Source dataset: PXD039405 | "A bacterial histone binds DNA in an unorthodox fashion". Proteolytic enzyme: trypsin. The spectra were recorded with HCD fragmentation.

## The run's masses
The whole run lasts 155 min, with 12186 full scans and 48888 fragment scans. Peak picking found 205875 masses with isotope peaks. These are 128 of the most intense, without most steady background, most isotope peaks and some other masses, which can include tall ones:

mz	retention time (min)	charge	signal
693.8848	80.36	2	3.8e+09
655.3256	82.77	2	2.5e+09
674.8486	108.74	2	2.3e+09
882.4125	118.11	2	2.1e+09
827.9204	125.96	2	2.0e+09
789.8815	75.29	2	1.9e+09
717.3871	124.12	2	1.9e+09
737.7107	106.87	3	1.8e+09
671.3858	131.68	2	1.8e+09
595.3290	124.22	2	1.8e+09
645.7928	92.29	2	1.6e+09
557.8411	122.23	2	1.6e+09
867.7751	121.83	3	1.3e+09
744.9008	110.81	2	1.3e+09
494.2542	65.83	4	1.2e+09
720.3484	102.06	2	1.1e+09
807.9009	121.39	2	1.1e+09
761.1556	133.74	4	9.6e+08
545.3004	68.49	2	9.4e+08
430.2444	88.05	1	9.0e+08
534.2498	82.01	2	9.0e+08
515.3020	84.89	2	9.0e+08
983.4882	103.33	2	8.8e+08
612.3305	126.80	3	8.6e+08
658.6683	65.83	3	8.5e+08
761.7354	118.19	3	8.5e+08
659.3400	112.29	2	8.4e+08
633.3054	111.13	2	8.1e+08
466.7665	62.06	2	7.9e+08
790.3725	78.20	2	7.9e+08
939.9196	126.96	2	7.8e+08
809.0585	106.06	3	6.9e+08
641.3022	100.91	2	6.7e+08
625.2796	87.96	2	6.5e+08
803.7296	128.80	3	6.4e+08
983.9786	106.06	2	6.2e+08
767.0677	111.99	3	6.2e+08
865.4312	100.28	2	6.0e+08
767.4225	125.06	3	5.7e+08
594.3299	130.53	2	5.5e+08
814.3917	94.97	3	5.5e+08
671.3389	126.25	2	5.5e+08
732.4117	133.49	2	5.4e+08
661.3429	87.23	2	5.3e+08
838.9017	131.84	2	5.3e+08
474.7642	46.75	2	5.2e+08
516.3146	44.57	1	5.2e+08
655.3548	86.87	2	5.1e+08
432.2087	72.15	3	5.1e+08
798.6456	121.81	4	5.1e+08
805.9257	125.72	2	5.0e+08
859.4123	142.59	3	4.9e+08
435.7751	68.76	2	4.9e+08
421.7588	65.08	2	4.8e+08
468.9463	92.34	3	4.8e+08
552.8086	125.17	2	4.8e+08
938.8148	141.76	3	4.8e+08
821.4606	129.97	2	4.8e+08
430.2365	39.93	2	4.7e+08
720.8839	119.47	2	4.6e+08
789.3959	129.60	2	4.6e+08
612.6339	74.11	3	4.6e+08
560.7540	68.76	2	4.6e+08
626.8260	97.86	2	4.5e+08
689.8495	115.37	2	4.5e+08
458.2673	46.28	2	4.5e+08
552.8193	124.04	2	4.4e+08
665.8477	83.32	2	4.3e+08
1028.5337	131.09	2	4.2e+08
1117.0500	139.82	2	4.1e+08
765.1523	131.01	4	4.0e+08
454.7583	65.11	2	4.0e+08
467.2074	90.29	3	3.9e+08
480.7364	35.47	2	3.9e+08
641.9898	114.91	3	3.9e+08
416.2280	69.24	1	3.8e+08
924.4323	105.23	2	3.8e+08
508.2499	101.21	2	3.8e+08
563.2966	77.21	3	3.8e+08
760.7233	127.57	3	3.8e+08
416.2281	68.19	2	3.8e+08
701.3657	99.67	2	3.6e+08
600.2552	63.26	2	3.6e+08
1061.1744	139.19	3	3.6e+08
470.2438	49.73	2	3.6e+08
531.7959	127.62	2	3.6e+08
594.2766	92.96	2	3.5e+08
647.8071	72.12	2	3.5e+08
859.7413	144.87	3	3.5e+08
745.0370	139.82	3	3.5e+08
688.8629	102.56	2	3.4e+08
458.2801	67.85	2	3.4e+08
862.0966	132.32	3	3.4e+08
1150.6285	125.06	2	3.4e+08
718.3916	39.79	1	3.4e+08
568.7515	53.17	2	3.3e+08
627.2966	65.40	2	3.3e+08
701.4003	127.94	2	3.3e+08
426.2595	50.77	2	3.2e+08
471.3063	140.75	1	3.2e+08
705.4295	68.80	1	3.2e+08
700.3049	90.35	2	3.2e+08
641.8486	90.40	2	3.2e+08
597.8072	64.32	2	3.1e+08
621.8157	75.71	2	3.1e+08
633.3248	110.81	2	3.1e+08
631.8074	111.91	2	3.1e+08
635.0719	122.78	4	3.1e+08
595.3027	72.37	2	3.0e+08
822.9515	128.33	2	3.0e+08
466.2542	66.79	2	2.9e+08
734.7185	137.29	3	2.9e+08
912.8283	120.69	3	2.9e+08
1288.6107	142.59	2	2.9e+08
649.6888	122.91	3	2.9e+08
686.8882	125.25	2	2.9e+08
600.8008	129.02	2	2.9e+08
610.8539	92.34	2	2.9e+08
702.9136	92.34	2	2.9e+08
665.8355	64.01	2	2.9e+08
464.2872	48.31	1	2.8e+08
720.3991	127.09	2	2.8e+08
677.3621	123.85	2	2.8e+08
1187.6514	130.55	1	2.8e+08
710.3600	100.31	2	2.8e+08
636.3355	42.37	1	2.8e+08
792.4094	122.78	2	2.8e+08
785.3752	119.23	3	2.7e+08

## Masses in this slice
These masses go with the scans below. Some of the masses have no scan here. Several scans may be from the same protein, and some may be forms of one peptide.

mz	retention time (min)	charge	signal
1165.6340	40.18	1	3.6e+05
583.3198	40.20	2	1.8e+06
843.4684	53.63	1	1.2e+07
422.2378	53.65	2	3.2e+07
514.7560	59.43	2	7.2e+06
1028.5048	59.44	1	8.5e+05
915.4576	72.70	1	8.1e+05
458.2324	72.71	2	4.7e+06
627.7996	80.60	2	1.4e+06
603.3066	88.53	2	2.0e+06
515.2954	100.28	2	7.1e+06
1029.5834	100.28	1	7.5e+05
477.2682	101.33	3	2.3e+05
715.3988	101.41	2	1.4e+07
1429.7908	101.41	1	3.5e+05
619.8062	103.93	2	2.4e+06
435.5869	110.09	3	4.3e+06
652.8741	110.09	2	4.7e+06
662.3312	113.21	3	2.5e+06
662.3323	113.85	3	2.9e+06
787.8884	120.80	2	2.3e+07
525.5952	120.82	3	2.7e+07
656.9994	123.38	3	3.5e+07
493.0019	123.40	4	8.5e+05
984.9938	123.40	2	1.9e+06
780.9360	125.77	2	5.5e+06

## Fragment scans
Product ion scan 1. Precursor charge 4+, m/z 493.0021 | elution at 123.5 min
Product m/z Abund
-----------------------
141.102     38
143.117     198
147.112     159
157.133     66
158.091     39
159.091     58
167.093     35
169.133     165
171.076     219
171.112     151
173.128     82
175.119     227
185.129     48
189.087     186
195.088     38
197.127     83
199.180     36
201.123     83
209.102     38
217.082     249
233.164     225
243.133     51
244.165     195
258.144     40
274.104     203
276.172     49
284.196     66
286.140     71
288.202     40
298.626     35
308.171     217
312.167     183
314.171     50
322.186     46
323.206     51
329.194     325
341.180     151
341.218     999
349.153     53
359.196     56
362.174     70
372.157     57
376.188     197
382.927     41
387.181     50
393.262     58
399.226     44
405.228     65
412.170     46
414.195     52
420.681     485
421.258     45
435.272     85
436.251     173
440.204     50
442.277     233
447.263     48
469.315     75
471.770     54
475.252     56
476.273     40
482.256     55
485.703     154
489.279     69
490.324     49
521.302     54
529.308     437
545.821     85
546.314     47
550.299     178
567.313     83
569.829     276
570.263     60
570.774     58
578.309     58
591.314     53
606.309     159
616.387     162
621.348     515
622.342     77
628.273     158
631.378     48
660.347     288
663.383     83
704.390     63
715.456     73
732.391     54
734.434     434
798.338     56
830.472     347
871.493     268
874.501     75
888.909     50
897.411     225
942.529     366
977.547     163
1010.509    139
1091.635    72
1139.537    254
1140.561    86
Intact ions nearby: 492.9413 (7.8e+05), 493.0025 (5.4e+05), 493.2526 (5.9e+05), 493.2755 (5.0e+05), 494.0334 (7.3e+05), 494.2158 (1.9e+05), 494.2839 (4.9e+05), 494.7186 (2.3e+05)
Rank 1: VFDHEPTALEVAMSIGPR
Conf.: near certain, 99%
Alternative assignments: nothing close
Peaks accounted for:
- y1, 175.119
- y3, 329.194
- y4, 442.277
- y5, 529.308
- y6, 660.347
- b3, 362.174
- b5, 628.273
- b8, 897.411
- b9, 1010.509
- b10, 1139.537
- y1-NH3, 158.091
- y3-NH3, 312.167
- b8-H2O++, 440.204
- internal-SIG, 258.144
- internal-ALE, 314.171

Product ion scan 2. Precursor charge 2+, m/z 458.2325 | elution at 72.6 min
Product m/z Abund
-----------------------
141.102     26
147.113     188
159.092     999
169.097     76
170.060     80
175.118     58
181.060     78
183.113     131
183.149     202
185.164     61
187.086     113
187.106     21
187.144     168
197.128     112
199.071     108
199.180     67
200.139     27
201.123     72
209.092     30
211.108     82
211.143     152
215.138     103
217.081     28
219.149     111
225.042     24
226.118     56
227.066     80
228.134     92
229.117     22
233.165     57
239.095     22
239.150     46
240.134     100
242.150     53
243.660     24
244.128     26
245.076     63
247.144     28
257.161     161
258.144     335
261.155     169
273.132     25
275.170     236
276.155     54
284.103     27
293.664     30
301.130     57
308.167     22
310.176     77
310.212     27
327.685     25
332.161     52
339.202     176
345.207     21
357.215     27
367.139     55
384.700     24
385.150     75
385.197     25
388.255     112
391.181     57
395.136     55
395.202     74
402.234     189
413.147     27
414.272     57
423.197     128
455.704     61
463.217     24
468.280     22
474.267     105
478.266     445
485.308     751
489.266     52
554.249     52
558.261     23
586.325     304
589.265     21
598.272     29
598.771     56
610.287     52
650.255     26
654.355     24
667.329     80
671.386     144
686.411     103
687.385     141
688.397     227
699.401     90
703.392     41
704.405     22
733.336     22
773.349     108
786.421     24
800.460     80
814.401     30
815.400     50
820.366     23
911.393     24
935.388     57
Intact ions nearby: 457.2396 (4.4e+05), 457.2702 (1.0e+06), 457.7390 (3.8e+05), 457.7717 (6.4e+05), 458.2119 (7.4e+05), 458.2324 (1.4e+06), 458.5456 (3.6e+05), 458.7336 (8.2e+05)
Rank 1: EDWPIQK
Conf.: near certain, 99%
Alternative assignments: nothing close
Peaks accounted for:
- y1, 147.113
- y2, 275.170
- y3, 388.255
- y4, 485.308
- y5, 671.386
- y6, 786.421
- b2, 245.076
- y2-H2O, 257.161
- y2-NH3, 258.144
- y4-NH3, 468.280
- y5-NH3, 654.355
- y5-NH3++, 327.685
- y6-H2O++, 384.700
- y6-NH3++, 385.197
- b2-H2O, 227.066
- b3-H2O, 413.147
- a2, 217.081
- internal-PIQ, 339.202
- immonium W, 159.092

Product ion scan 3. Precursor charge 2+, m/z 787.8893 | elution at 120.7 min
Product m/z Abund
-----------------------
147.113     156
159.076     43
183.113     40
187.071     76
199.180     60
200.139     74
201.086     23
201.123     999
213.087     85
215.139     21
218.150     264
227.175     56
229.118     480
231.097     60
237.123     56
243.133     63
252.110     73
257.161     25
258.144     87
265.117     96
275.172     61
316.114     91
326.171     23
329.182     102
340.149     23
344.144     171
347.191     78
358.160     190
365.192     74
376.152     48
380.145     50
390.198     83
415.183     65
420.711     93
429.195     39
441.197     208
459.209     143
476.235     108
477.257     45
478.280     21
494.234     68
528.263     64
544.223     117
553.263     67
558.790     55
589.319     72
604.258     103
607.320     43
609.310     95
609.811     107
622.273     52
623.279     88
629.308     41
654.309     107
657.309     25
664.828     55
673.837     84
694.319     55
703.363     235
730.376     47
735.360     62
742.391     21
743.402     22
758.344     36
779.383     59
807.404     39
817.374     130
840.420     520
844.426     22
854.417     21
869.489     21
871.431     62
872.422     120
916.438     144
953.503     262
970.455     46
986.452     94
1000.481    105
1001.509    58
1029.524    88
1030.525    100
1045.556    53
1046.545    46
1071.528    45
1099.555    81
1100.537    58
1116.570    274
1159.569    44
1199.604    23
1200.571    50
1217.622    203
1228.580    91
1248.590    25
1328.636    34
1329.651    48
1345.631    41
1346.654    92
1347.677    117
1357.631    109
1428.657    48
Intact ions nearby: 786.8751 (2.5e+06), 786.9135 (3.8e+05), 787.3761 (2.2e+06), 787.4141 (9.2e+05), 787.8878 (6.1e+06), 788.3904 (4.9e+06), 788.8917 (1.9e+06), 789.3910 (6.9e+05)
Rank 1: DLETYLHNIEEAK
Conf.: near certain, 99%
Alternative assignments: nothing close
Peaks accounted for:
- y1, 147.113
- y2, 218.150
- y3, 347.191
- y4, 476.235
- y5, 589.319
- y6, 703.363
- y7, 840.420
- y7++, 420.711
- y8, 953.503
- y8++, 477.257
- y9, 1116.570
- y9++, 558.790
- y10, 1217.622
- y10++, 609.310
- y11, 1346.654
- y11++, 673.837
- y12++, 730.376
- b2, 229.118
- b3, 358.160
- b4, 459.209
- b5, 622.273
- b6, 735.360
- b7, 872.422
- b8, 986.452
- b9, 1099.555
- b10, 1228.580
- b11, 1357.631
- b12, 1428.657
- y2-H2O, 200.139
- y3-H2O, 329.182
- y10-H2O, 1199.604
- y11-H2O, 1328.636
- y11-H2O++, 664.828
- b3-H2O, 340.149
- b4-H2O, 441.197
- b5-H2O, 604.258
- a2, 201.123
- precursor-NH3++, 779.383
- internal-EA, 201.086
- internal-ET-H2O, 213.087
- internal-LE-CO, 215.139
- internal-ET, 231.097
- internal-TY-CO, 237.123
- internal-LE, 243.133
- internal-HN, 252.110
- internal-TY, 265.117
- internal-LHN, 365.192
- internal-LHNI, 478.280
- internal-HNIE, 494.234
- y10++ isotope, 609.811
- y11-H2O isotope, 1329.651

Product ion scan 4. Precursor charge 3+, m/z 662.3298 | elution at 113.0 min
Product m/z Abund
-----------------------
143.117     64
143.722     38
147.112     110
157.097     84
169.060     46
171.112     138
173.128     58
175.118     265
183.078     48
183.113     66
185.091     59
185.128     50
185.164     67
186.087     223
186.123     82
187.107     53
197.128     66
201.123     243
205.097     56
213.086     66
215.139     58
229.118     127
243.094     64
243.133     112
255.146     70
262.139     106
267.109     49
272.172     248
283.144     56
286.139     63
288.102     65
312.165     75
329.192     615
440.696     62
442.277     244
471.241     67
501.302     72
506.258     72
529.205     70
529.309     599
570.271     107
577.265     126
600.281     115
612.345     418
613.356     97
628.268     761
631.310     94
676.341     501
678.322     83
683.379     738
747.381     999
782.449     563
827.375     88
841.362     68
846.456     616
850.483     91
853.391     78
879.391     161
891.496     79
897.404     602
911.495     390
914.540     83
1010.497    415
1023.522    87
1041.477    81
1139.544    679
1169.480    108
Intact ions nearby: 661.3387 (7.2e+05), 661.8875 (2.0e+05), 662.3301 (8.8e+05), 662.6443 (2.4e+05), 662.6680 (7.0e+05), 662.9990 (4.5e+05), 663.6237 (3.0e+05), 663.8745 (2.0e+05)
Compared with scan 1, the neutral mass is about 15.99 Da heavier. Shared peaks include that scan's b5, b8, b9, b10, y1, y3, y4 and y5. Moved by the same mass: scan 1's y6 to 676.341.
Rank 1: VFDHEPTALEVAM(ox)SIGPR
Conf.: near certain, 99%
Alternative assignments: nothing close
Peaks accounted for:
- y1, 175.118
- y2, 272.172
- y3, 329.192
- y4, 442.277
- y5, 529.309
- y6, 676.341
- y7, 747.381
- y8, 846.456
- b5, 628.268
- b8, 897.404
- b9, 1010.497
- b10, 1139.544
- b10++, 570.271
- y2-NH3, 255.146
- y3-NH3, 312.165
- y6-CH4SO, 612.345
- y7-CH4SO, 683.379
- y8-CH4SO, 782.449
- y9-CH4SO, 911.495
- b8-H2O, 879.391
- a5, 600.281
- internal-VA-CO, 143.117
- internal-VA, 171.112
- internal-SI-CO, 173.128
- internal-SI-H2O, 183.113
- internal-AL, 185.128
- internal-SI, 201.123
- internal-LE-CO, 215.139
- internal-EV, 229.118
- internal-LE, 243.133
- internal-HE, 267.109
- internal-FDHE, 529.205

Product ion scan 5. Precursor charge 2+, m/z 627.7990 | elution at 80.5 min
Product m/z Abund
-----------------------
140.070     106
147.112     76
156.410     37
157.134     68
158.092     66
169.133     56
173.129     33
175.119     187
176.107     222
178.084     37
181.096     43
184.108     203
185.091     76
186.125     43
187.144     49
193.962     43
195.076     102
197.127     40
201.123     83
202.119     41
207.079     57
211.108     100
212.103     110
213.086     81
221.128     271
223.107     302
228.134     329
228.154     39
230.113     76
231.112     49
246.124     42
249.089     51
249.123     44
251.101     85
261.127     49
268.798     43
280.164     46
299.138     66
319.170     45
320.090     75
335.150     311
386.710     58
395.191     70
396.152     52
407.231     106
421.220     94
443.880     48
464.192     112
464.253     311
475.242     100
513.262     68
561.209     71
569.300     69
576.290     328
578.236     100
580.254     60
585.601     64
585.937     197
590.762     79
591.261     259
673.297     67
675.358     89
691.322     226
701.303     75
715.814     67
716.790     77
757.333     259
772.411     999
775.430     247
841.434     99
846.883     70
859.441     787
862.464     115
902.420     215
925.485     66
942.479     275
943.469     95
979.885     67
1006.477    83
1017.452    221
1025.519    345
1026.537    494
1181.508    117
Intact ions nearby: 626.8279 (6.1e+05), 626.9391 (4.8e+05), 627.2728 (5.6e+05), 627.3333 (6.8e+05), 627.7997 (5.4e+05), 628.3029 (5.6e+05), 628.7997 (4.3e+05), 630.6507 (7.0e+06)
Rank 1: FTM(ox)SPVTNWR
Conf.: near certain, 99%
Alternative assignments: nothing close
Peaks accounted for:
- y1, 175.119
- y3, 475.242
- y4, 576.290
- y5, 675.358
- y6, 772.411
- y6++, 386.710
- y7, 859.441
- y8, 1006.477
- b2, 249.123
- y1-NH3, 158.092
- y7-H2O, 841.434
- y7-H2O++, 421.220
- y8-CH4SO, 942.479
- b2-H2O, 231.112
- a2, 221.128

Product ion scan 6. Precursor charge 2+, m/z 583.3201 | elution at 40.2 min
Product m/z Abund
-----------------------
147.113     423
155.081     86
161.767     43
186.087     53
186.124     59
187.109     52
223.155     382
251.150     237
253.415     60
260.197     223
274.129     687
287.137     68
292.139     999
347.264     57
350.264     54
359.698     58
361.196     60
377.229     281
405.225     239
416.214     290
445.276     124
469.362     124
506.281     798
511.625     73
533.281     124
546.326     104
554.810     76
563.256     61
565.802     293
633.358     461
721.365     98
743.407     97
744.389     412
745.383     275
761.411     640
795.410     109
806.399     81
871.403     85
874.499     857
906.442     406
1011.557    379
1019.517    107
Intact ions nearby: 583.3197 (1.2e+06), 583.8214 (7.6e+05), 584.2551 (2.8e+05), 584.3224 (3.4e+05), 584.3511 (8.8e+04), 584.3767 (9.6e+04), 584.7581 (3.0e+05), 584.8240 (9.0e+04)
Rank 1: GPHIQSTGQIK
Conf.: near certain, 99%
Alternative assignments: nothing close
Peaks accounted for:
- y1, 147.113
- y2, 260.197
- y4, 445.276
- y5, 546.326
- y6, 633.358
- y7, 761.411
- y8, 874.499
- y9, 1011.557
- y9++, 506.281
- y10++, 554.810
- b2, 155.081
- b3, 292.139
- b4, 405.225
- b5, 533.281
- b7, 721.365
- b9, 906.442
- b10, 1019.517
- y7-H2O, 743.407
- y7-NH3, 744.389
- b3-H2O, 274.129
- a4, 377.229
- internal-GQ, 186.087
- internal-HI-CO, 223.155
- internal-HI, 251.150
- internal-TGQ, 287.137

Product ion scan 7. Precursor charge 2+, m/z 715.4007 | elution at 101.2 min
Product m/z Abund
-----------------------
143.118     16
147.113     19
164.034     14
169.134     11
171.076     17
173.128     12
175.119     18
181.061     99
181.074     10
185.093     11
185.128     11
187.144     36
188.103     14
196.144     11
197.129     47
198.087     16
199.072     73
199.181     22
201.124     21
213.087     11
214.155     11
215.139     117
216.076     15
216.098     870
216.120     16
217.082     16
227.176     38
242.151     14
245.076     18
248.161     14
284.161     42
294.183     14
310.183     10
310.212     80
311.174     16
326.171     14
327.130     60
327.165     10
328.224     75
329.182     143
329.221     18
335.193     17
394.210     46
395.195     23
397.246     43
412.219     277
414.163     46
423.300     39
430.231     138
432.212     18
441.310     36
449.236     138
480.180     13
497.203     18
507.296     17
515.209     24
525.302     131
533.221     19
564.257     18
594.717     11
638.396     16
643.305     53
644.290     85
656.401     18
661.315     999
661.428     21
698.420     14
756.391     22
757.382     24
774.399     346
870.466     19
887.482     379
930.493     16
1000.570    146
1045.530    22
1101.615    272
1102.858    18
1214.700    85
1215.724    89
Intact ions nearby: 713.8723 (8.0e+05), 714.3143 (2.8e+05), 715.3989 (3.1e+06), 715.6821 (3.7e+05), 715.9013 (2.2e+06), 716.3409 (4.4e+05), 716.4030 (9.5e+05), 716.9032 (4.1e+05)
Rank 1: SQITIILPDNSTK
Conf.: near certain, 99%
Alternative assignments: nothing close
Peaks accounted for:
- y1, 147.113
- y2, 248.161
- y3, 335.193
- y4, 449.236
- y5, 564.257
- y6, 661.315
- y7, 774.399
- y8, 887.482
- y9, 1000.570
- y10, 1101.615
- y11, 1214.700
- b2, 216.098
- b3, 329.182
- b4, 430.231
- b6, 656.401
- y4-NH3, 432.212
- y6-H2O, 643.305
- y6-NH3, 644.290
- y7-H2O, 756.391
- y8-NH3, 870.466
- b2-H2O, 198.087
- b2-NH3, 199.072
- b3-H2O, 311.174
- b4-H2O, 412.219
- b5-H2O, 525.302
- a2, 188.103
- internal-PD-CO, 185.093
- internal-IT-CO, 187.144
- internal-IT-H2O, 197.129
- internal-II-CO, 199.181
- internal-PD, 213.087
- internal-QI-CO, 214.155
- internal-IT, 215.139
- internal-II, 227.176
- internal-QI, 242.151
- internal-ITI-H2O, 310.212
- internal-LPD, 326.171
- internal-PDN, 327.130
- internal-ITI, 328.224
- internal-PDNS, 414.163
- internal-ITII, 441.310
- internal-PDNST, 515.209

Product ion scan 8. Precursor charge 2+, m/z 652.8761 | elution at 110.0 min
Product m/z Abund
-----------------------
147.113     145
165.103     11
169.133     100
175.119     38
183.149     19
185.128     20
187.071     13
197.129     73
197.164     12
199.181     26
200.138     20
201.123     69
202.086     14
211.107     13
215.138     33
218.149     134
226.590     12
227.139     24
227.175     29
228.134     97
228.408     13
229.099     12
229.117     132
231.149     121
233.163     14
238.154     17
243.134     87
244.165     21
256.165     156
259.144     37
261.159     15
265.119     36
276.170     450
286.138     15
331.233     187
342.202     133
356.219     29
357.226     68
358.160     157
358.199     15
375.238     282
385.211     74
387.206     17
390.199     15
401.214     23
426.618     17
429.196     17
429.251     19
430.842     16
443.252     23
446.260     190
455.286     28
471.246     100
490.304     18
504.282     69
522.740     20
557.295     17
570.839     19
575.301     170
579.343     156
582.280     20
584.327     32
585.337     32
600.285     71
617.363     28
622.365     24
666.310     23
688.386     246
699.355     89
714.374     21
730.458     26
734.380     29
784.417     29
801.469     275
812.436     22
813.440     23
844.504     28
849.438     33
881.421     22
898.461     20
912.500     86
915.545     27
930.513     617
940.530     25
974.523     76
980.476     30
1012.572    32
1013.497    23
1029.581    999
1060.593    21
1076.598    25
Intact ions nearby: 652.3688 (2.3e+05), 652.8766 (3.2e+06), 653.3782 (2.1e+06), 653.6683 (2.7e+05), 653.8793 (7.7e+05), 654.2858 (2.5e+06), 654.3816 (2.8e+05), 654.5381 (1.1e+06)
Rank 1: FKVELIEDLAK
Conf.: near certain, 99%
Alternative assignments: nothing close
Peaks accounted for:
- y1, 147.113
- y2, 218.149
- y3, 331.233
- y4, 446.260
- y5, 575.301
- y6, 688.386
- y7, 801.469
- y8, 930.513
- y9, 1029.581
- y10++, 579.343
- b2, 276.170
- b3, 375.238
- b4, 504.282
- b5, 617.363
- b8, 974.523
- y2-H2O, 200.138
- y2-NH3, 201.123
- y5-H2O, 557.295
- y8-H2O, 912.500
- b2-NH3, 259.144
- b3-H2O, 357.226
- internal-LA, 185.128
- internal-LI-CO, 199.181
- internal-VE-H2O, 211.107
- internal-EL-CO, 215.138
- internal-LI, 227.175
- internal-VE, 229.117
- internal-EL, 243.134
- internal-VEL, 342.202
- internal-ELI, 356.219
- internal-IED, 358.160
- internal-EDLA, 429.196
- internal-VELI, 455.286
- internal-LIED, 471.246

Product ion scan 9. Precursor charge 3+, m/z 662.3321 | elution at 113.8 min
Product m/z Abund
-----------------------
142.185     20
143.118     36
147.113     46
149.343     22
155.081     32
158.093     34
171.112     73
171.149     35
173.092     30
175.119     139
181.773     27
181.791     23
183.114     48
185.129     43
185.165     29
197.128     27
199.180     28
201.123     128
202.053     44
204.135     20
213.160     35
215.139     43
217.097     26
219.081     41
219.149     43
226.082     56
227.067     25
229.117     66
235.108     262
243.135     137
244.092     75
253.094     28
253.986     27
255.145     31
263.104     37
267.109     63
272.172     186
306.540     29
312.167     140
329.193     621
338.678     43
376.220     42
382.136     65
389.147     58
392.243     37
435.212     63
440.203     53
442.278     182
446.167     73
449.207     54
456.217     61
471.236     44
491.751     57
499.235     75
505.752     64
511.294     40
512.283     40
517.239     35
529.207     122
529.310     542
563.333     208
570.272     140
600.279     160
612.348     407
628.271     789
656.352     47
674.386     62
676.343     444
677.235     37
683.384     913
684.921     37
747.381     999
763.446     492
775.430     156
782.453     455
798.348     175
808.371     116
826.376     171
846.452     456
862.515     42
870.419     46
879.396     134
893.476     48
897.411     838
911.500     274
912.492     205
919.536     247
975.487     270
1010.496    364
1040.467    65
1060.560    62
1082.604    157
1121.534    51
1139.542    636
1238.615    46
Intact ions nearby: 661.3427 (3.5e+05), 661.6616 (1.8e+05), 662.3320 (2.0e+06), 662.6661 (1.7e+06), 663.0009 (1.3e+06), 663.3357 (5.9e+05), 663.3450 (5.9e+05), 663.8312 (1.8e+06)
Same precursor as scan 4. Recurring here: that scan's y1, y2, y3, y4, y5, y6, y7 and y8.
Rank 1: VFDHEPTALEVAM(ox)SIGPR
Conf.: near certain, 99%
Alternative assignments: nothing close
Peaks accounted for:
- y1, 175.119
- y2, 272.172
- y3, 329.193
- y4, 442.278
- y5, 529.310
- y6, 676.343
- y6++, 338.678
- y7, 747.381
- y8, 846.452
- y9, 975.487
- b4, 499.235
- b5, 628.271
- b7, 826.376
- b8, 897.411
- b8++, 449.207
- b9, 1010.496
- b9++, 505.752
- b10, 1139.542
- b10++, 570.272
- b11, 1238.615
- y1-NH3, 158.093
- y2-NH3, 255.145
- y3-NH3, 312.167
- y5-H2O, 511.294
- y5-NH3, 512.283
- y6-CH4SO, 612.348
- y7-CH4SO, 683.384
- y8-CH4SO, 782.453
- y9-CH4SO, 911.500
- b7-H2O, 808.371
- b8-H2O, 879.396
- b8-H2O++, 440.203
- b10-H2O, 1121.534
- a2, 219.149
- a4, 471.236
- a5, 600.279
- internal-VA-CO, 143.118
- internal-GP, 155.081
- internal-VA, 171.112
- internal-TA, 173.092
- internal-SI-H2O, 183.114
- internal-AL, 185.129
- internal-SI, 201.123
- internal-LE-CO, 215.139
- internal-AM(ox), 219.081
- internal-EV, 229.117
- internal-FD-CO, 235.108
- internal-LE, 243.135
- internal-DH, 253.094
- internal-FD, 263.104
- internal-HE, 267.109
- internal-DHE, 382.136
- internal-FDHE, 529.207

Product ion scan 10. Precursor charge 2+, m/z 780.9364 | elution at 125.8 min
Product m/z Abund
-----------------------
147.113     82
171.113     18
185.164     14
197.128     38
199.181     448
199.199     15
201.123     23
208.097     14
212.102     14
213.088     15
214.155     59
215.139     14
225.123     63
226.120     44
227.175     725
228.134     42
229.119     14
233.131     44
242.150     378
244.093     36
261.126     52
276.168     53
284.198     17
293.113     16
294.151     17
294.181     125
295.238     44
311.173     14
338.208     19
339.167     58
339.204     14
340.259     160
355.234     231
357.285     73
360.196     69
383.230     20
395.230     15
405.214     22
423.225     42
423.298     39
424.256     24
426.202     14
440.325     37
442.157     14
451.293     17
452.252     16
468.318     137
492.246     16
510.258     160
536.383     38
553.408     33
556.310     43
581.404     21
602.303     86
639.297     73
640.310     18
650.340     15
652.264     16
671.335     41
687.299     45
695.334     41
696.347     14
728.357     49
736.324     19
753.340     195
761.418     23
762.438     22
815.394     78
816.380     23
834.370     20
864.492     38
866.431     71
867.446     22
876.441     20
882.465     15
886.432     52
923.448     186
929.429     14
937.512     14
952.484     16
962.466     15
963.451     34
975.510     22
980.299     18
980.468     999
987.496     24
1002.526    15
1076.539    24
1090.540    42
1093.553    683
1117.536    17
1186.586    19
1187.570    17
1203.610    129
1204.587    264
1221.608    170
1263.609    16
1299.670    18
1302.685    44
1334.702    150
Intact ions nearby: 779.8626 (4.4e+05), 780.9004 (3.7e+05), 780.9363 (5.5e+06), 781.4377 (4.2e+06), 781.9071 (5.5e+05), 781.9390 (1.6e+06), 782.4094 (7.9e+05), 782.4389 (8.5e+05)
Rank 1: LLLQLGGLNESEFK
Conf.: near certain, 99%
Alternative assignments: nothing close
Peaks accounted for:
- y1, 147.113
- y2, 294.181
- y3, 423.225
- y4, 510.258
- y5, 639.297
- y6, 753.340
- y7, 866.431
- y8, 923.448
- y9, 980.468
- y10, 1093.553
- y11, 1221.608
- y12, 1334.702
- b2, 227.175
- b3, 340.259
- b4, 468.318
- b5, 581.404
- y2-H2O, 276.168
- y3-H2O, 405.214
- y4-H2O, 492.246
- y9-H2O, 962.466
- y9-NH3, 963.451
- y11-H2O, 1203.610
- y11-NH3, 1204.587
- y11-H2O++, 602.303
- b4-NH3, 451.293
- a2, 199.181
- a4, 440.325
- a5, 553.408
- internal-LG, 171.113
- internal-LQ-CO, 214.155
- internal-LN, 228.134
- internal-LQ, 242.150
- internal-NE, 244.093
- internal-LLQ, 355.234

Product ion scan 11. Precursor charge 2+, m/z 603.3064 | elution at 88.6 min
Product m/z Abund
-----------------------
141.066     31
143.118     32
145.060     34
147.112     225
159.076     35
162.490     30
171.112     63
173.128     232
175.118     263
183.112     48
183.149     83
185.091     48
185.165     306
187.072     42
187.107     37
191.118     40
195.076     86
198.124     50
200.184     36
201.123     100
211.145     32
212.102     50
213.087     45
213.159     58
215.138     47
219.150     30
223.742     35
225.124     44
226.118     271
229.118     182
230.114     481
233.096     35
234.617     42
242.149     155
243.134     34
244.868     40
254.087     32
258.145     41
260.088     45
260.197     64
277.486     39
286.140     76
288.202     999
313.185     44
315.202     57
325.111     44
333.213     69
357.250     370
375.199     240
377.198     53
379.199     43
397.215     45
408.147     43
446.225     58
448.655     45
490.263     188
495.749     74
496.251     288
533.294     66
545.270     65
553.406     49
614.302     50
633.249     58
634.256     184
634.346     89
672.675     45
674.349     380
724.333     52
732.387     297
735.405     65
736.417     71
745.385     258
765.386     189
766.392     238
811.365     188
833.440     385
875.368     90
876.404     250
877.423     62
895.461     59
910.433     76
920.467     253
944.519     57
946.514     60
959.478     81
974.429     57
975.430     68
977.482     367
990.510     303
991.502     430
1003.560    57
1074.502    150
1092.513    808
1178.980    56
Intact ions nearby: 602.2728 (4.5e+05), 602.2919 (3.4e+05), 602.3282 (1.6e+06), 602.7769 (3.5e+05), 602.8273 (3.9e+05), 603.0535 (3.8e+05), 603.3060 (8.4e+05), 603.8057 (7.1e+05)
Rank 1: LN(deam)GSTEISDLR
Conf.: toss-up, 50%
Alternative assignments: IN(deam)GSTEISDLR [toss-up, 50%]
Fragments explained for the leading candidate:
- y1, 175.118
- y2, 288.202
- y4, 490.263
- y6, 732.387
- y7, 833.440
- y8, 920.467
- y9, 977.482
- y10, 1092.513
- b2, 229.118
- b3, 286.140
- y9-H2O, 959.478
- y10-H2O, 1074.502
- a2, 201.123
- a3, 258.145
- internal-N(deam)GS, 260.088

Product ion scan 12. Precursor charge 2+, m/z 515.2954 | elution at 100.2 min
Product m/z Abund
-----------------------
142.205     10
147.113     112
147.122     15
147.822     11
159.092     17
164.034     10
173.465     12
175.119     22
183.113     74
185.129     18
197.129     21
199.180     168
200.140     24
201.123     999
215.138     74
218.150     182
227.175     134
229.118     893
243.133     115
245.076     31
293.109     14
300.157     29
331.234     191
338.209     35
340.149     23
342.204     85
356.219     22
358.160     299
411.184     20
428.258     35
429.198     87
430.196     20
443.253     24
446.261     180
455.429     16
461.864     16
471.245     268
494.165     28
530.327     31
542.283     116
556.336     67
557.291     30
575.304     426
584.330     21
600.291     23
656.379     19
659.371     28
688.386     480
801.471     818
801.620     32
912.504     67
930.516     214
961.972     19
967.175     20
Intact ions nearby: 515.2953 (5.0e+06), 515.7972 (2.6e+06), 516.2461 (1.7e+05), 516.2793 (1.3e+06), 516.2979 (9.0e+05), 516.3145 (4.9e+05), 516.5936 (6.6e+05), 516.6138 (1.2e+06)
Compared with scan 8, the neutral mass is about 275.16 Da lighter. Recurring here: scan 8's y1, y2, y3, y4, y5, y6, y7 and y8. Shifted by that mass: that scan's b4 to 229.118 (b2 here), b5 to 342.204 (b3 here).
Rank 1: VELIEDLAK
Conf.: near certain, 99%
Alternative assignments: nothing close
Peaks accounted for:
- y1, 147.113
- y2, 218.150
- y3, 331.234
- y4, 446.261
- y5, 575.304
- y6, 688.386
- y7, 801.471
- y8, 930.516
- b2, 229.118
- b3, 342.204
- b5, 584.330
- y2-H2O, 200.140
- y5-H2O, 557.291
- y8-H2O, 912.504
- a2, 201.123
- a5, 556.336
- internal-LA, 185.129
- internal-LI-CO, 199.180
- internal-EL-CO, 215.138
- internal-LI, 227.175
- internal-EL, 243.133
- internal-ED, 245.076
- internal-DLA, 300.157
- internal-ELI-H2O, 338.209
- internal-IED-H2O, 340.149
- internal-ELI, 356.219
- internal-IED, 358.160
- internal-EDLA, 429.198
- internal-LIED, 471.245

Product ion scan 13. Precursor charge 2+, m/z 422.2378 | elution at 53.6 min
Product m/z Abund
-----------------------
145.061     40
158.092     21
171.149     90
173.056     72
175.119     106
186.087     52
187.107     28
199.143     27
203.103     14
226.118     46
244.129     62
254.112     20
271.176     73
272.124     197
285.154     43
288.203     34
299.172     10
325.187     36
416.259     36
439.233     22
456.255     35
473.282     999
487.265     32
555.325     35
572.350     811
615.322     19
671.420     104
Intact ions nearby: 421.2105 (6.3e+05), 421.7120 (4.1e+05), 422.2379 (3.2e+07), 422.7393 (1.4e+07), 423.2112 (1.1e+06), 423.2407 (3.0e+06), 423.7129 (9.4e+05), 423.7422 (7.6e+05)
Rank 1: GDVVGQIR
Conf.: near certain, 99%
Alternative assignments: nothing close
Peaks accounted for:
- y1, 175.119
- y2, 288.203
- y3, 416.259
- y4, 473.282
- y5, 572.350
- y6, 671.420
- b2, 173.056
- b3, 272.124
- y1-NH3, 158.092
- y2-NH3, 271.176
- y4-NH3, 456.255
- y5-NH3, 555.325
- b3-H2O, 254.112
- a2, 145.061
- a3, 244.129
- internal-VV-CO, 171.149
- internal-GQ, 186.087
- internal-VV, 199.143
- internal-VGQ, 285.154
- internal-GQI, 299.172

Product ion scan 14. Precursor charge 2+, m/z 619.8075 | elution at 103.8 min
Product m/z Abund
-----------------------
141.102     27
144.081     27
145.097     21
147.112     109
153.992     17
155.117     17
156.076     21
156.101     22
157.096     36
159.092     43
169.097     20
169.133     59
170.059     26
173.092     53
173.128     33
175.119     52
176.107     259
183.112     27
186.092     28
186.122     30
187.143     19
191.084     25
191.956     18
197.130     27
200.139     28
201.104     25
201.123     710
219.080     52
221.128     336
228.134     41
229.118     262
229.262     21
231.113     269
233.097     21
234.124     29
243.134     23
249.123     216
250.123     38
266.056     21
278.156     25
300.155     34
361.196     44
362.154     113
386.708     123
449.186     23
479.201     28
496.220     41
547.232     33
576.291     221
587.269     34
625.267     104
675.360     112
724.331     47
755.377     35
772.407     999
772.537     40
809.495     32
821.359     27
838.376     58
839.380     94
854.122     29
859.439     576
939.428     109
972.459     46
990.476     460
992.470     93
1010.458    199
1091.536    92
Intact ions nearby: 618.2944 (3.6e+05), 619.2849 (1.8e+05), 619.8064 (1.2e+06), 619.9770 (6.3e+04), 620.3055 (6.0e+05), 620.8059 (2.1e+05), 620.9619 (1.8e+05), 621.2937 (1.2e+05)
Compared with scan 5, this peptide measures about 15.98 Da lighter. Shared peaks include that scan's b2, y1, y4, y5, y6, y6++ and y7. Moved by the same mass: that scan's y8 to 990.476.
Rank 1: FTMSPVTNWR
Conf.: very likely, 90%
Alternative assignments: nothing close
Peaks accounted for:
- y1, 175.119
- y2, 361.196
- y4, 576.291
- y5, 675.360
- y6, 772.407
- y6++, 386.708
- y7, 859.439
- y8, 990.476
- y9, 1091.536
- b2, 249.123
- y6-NH3, 755.377
- y8-H2O, 972.459
- b2-H2O, 231.113
- b3-H2O, 362.154
- b4-H2O, 449.186
- a2, 221.128
- internal-PV-CO, 169.133
- internal-VT-CO, 173.128
- internal-VT-H2O, 183.112
- internal-MS-CO, 191.084
- internal-PV, 197.130
- internal-VT, 201.123
- internal-MS, 219.080
- internal-TM, 233.097
- immonium W, 159.092

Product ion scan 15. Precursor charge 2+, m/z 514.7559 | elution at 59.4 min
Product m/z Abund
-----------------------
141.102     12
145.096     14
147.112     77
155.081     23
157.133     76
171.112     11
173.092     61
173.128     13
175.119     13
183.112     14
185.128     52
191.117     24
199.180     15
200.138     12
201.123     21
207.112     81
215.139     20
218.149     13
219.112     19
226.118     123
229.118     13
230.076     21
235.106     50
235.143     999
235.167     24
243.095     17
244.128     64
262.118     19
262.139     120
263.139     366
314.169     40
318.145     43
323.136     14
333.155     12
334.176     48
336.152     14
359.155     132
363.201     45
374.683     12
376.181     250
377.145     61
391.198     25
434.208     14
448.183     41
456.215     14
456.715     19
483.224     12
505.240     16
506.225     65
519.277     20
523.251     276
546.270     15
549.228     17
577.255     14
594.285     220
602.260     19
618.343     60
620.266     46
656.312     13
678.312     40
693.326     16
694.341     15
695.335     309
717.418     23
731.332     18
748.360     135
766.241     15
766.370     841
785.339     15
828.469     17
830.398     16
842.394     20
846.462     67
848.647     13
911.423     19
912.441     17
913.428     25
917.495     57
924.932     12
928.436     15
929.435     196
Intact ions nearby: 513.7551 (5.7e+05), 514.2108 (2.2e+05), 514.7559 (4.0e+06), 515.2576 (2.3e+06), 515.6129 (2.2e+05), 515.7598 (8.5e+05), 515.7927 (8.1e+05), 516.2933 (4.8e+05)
Rank 1: VYATAFNDK
Conf.: near certain, 99%
Alternative assignments: nothing close
Peaks accounted for:
- y1, 147.112
- y2, 262.139
- y3, 376.181
- y4, 523.251
- y5, 594.285
- y6, 695.335
- y7, 766.370
- y8, 929.435
- b2, 263.139
- b3, 334.176
- y2-H2O, 244.128
- y3-NH3, 359.155
- y4-H2O, 505.240
- y4-NH3, 506.225
- y5-NH3, 577.255
- y6-NH3, 678.312
- y7-H2O, 748.360
- y7-H2O++, 374.683
- y8-H2O, 911.423
- y8-H2O++, 456.215
- a2, 235.143
- internal-AT-CO, 145.096
- internal-AT-H2O, 155.081
- internal-AT, 173.092
- internal-AF-CO, 191.117
- internal-YA-CO, 207.112
- internal-AF, 219.112
- internal-ND, 230.076
- internal-YA, 235.106
- internal-FN, 262.118
- internal-YAT-H2O, 318.145
- internal-AFN, 333.155
- internal-YAT, 336.152
- internal-FND, 377.145
- internal-ATAF, 391.198
- internal-AFND, 448.183

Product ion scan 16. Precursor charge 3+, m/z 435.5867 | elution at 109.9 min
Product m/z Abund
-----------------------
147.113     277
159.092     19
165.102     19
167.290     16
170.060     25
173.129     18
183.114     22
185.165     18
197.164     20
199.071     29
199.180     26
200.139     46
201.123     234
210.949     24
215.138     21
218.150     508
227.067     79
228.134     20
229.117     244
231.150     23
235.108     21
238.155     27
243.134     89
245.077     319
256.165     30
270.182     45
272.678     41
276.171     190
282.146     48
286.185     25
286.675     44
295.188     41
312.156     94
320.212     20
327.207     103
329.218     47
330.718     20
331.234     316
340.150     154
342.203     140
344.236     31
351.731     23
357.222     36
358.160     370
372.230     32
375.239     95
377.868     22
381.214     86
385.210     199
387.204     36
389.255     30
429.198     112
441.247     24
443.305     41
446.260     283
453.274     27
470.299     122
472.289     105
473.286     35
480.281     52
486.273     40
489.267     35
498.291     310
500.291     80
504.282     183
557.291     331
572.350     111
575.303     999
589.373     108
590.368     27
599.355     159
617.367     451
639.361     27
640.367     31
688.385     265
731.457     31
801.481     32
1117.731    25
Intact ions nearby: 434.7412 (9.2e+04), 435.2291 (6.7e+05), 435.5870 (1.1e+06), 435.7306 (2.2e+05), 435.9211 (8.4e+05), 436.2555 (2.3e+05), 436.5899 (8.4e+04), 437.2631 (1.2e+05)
Same neutral mass as scan 8, in a different charge state and at about the same time. Recurring here: that scan's b4, b5, y1, y2, y3, y4, y5 and y6.
Rank 1: FKVELIEDLAK
Conf.: near certain, 99%
Alternative assignments: nothing close
Peaks accounted for:
- y1, 147.113
- y2, 218.150
- y3, 331.234
- y4, 446.260
- y5, 575.303
- y6, 688.385
- b2, 276.171
- b3, 375.239
- b4, 504.282
- b5, 617.367
- y2-H2O, 200.139
- y2-NH3, 201.123
- y5-H2O, 557.291
- b4-H2O, 486.273
- b5-H2O, 599.355
- a5, 589.373
- internal-EL-CO, 215.138
- internal-ED-H2O, 227.067
- internal-VE, 229.117
- internal-EL, 243.134
- internal-ED, 245.077
- internal-IED-H2O, 340.150
- internal-VEL, 342.203
- internal-IED, 358.160
- internal-EDLA, 429.198
- internal-KVEL, 470.299

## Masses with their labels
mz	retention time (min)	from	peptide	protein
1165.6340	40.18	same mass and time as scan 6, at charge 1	GPHIQSTGQIK	thrS
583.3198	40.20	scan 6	GPHIQSTGQIK	thrS
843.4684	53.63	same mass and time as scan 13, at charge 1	GDVVGQIR	Asparaginase (Q6MKB9)
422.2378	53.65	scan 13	GDVVGQIR	Asparaginase (Q6MKB9)
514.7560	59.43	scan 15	VYATAFNDK	thrS
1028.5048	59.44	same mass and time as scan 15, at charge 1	VYATAFNDK	thrS
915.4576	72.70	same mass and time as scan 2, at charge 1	EDWPIQK	thrS
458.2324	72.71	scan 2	EDWPIQK	thrS
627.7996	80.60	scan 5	FTM(ox)SPVTNWR	Asparaginase (Q6MKB9)
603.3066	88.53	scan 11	LN(deam)GSTEISDLR (I or L uncertain)	thrS
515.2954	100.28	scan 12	VELIEDLAK	thrS
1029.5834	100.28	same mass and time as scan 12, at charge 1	VELIEDLAK	thrS
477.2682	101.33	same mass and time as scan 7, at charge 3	SQITIILPDNSTK	thrS
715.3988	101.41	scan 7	SQITIILPDNSTK	thrS
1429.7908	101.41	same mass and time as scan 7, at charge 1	SQITIILPDNSTK	thrS
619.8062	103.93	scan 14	FTMSPVTNWR	Asparaginase (Q6MKB9)
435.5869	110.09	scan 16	FKVELIEDLAK	thrS
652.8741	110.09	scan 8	FKVELIEDLAK	thrS
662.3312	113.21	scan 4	VFDHEPTALEVAM(ox)SIGPR	thrS
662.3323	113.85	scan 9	VFDHEPTALEVAM(ox)SIGPR	thrS
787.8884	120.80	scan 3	DLETYLHNIEEAK	thrS
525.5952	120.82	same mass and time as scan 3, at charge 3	DLETYLHNIEEAK	thrS
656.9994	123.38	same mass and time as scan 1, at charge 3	VFDHEPTALEVAMSIGPR	thrS
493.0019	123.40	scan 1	VFDHEPTALEVAMSIGPR	thrS
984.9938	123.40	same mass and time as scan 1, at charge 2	VFDHEPTALEVAMSIGPR	thrS
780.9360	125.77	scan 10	LLLQLGGLNESEFK	Asparaginase (Q6MKB9)

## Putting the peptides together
- Scans 1, 2, 3, 4, 6, 7, 8, 9, 11, 12, 15 and 16: 9 peptides of Threonine--tRNA ligase (thrS, Q6MML0). These scans cover residues 4-34, 44-54, 143-149, 161-171, 192-202, 226-234 and 236-248 of its 656 residues.
- Scans 5, 10, 13 and 14: 3 peptides of Asparaginase (Bd2485, Q6MKB9). These scans cover residues 322-335 and 340-357 of its 362 residues.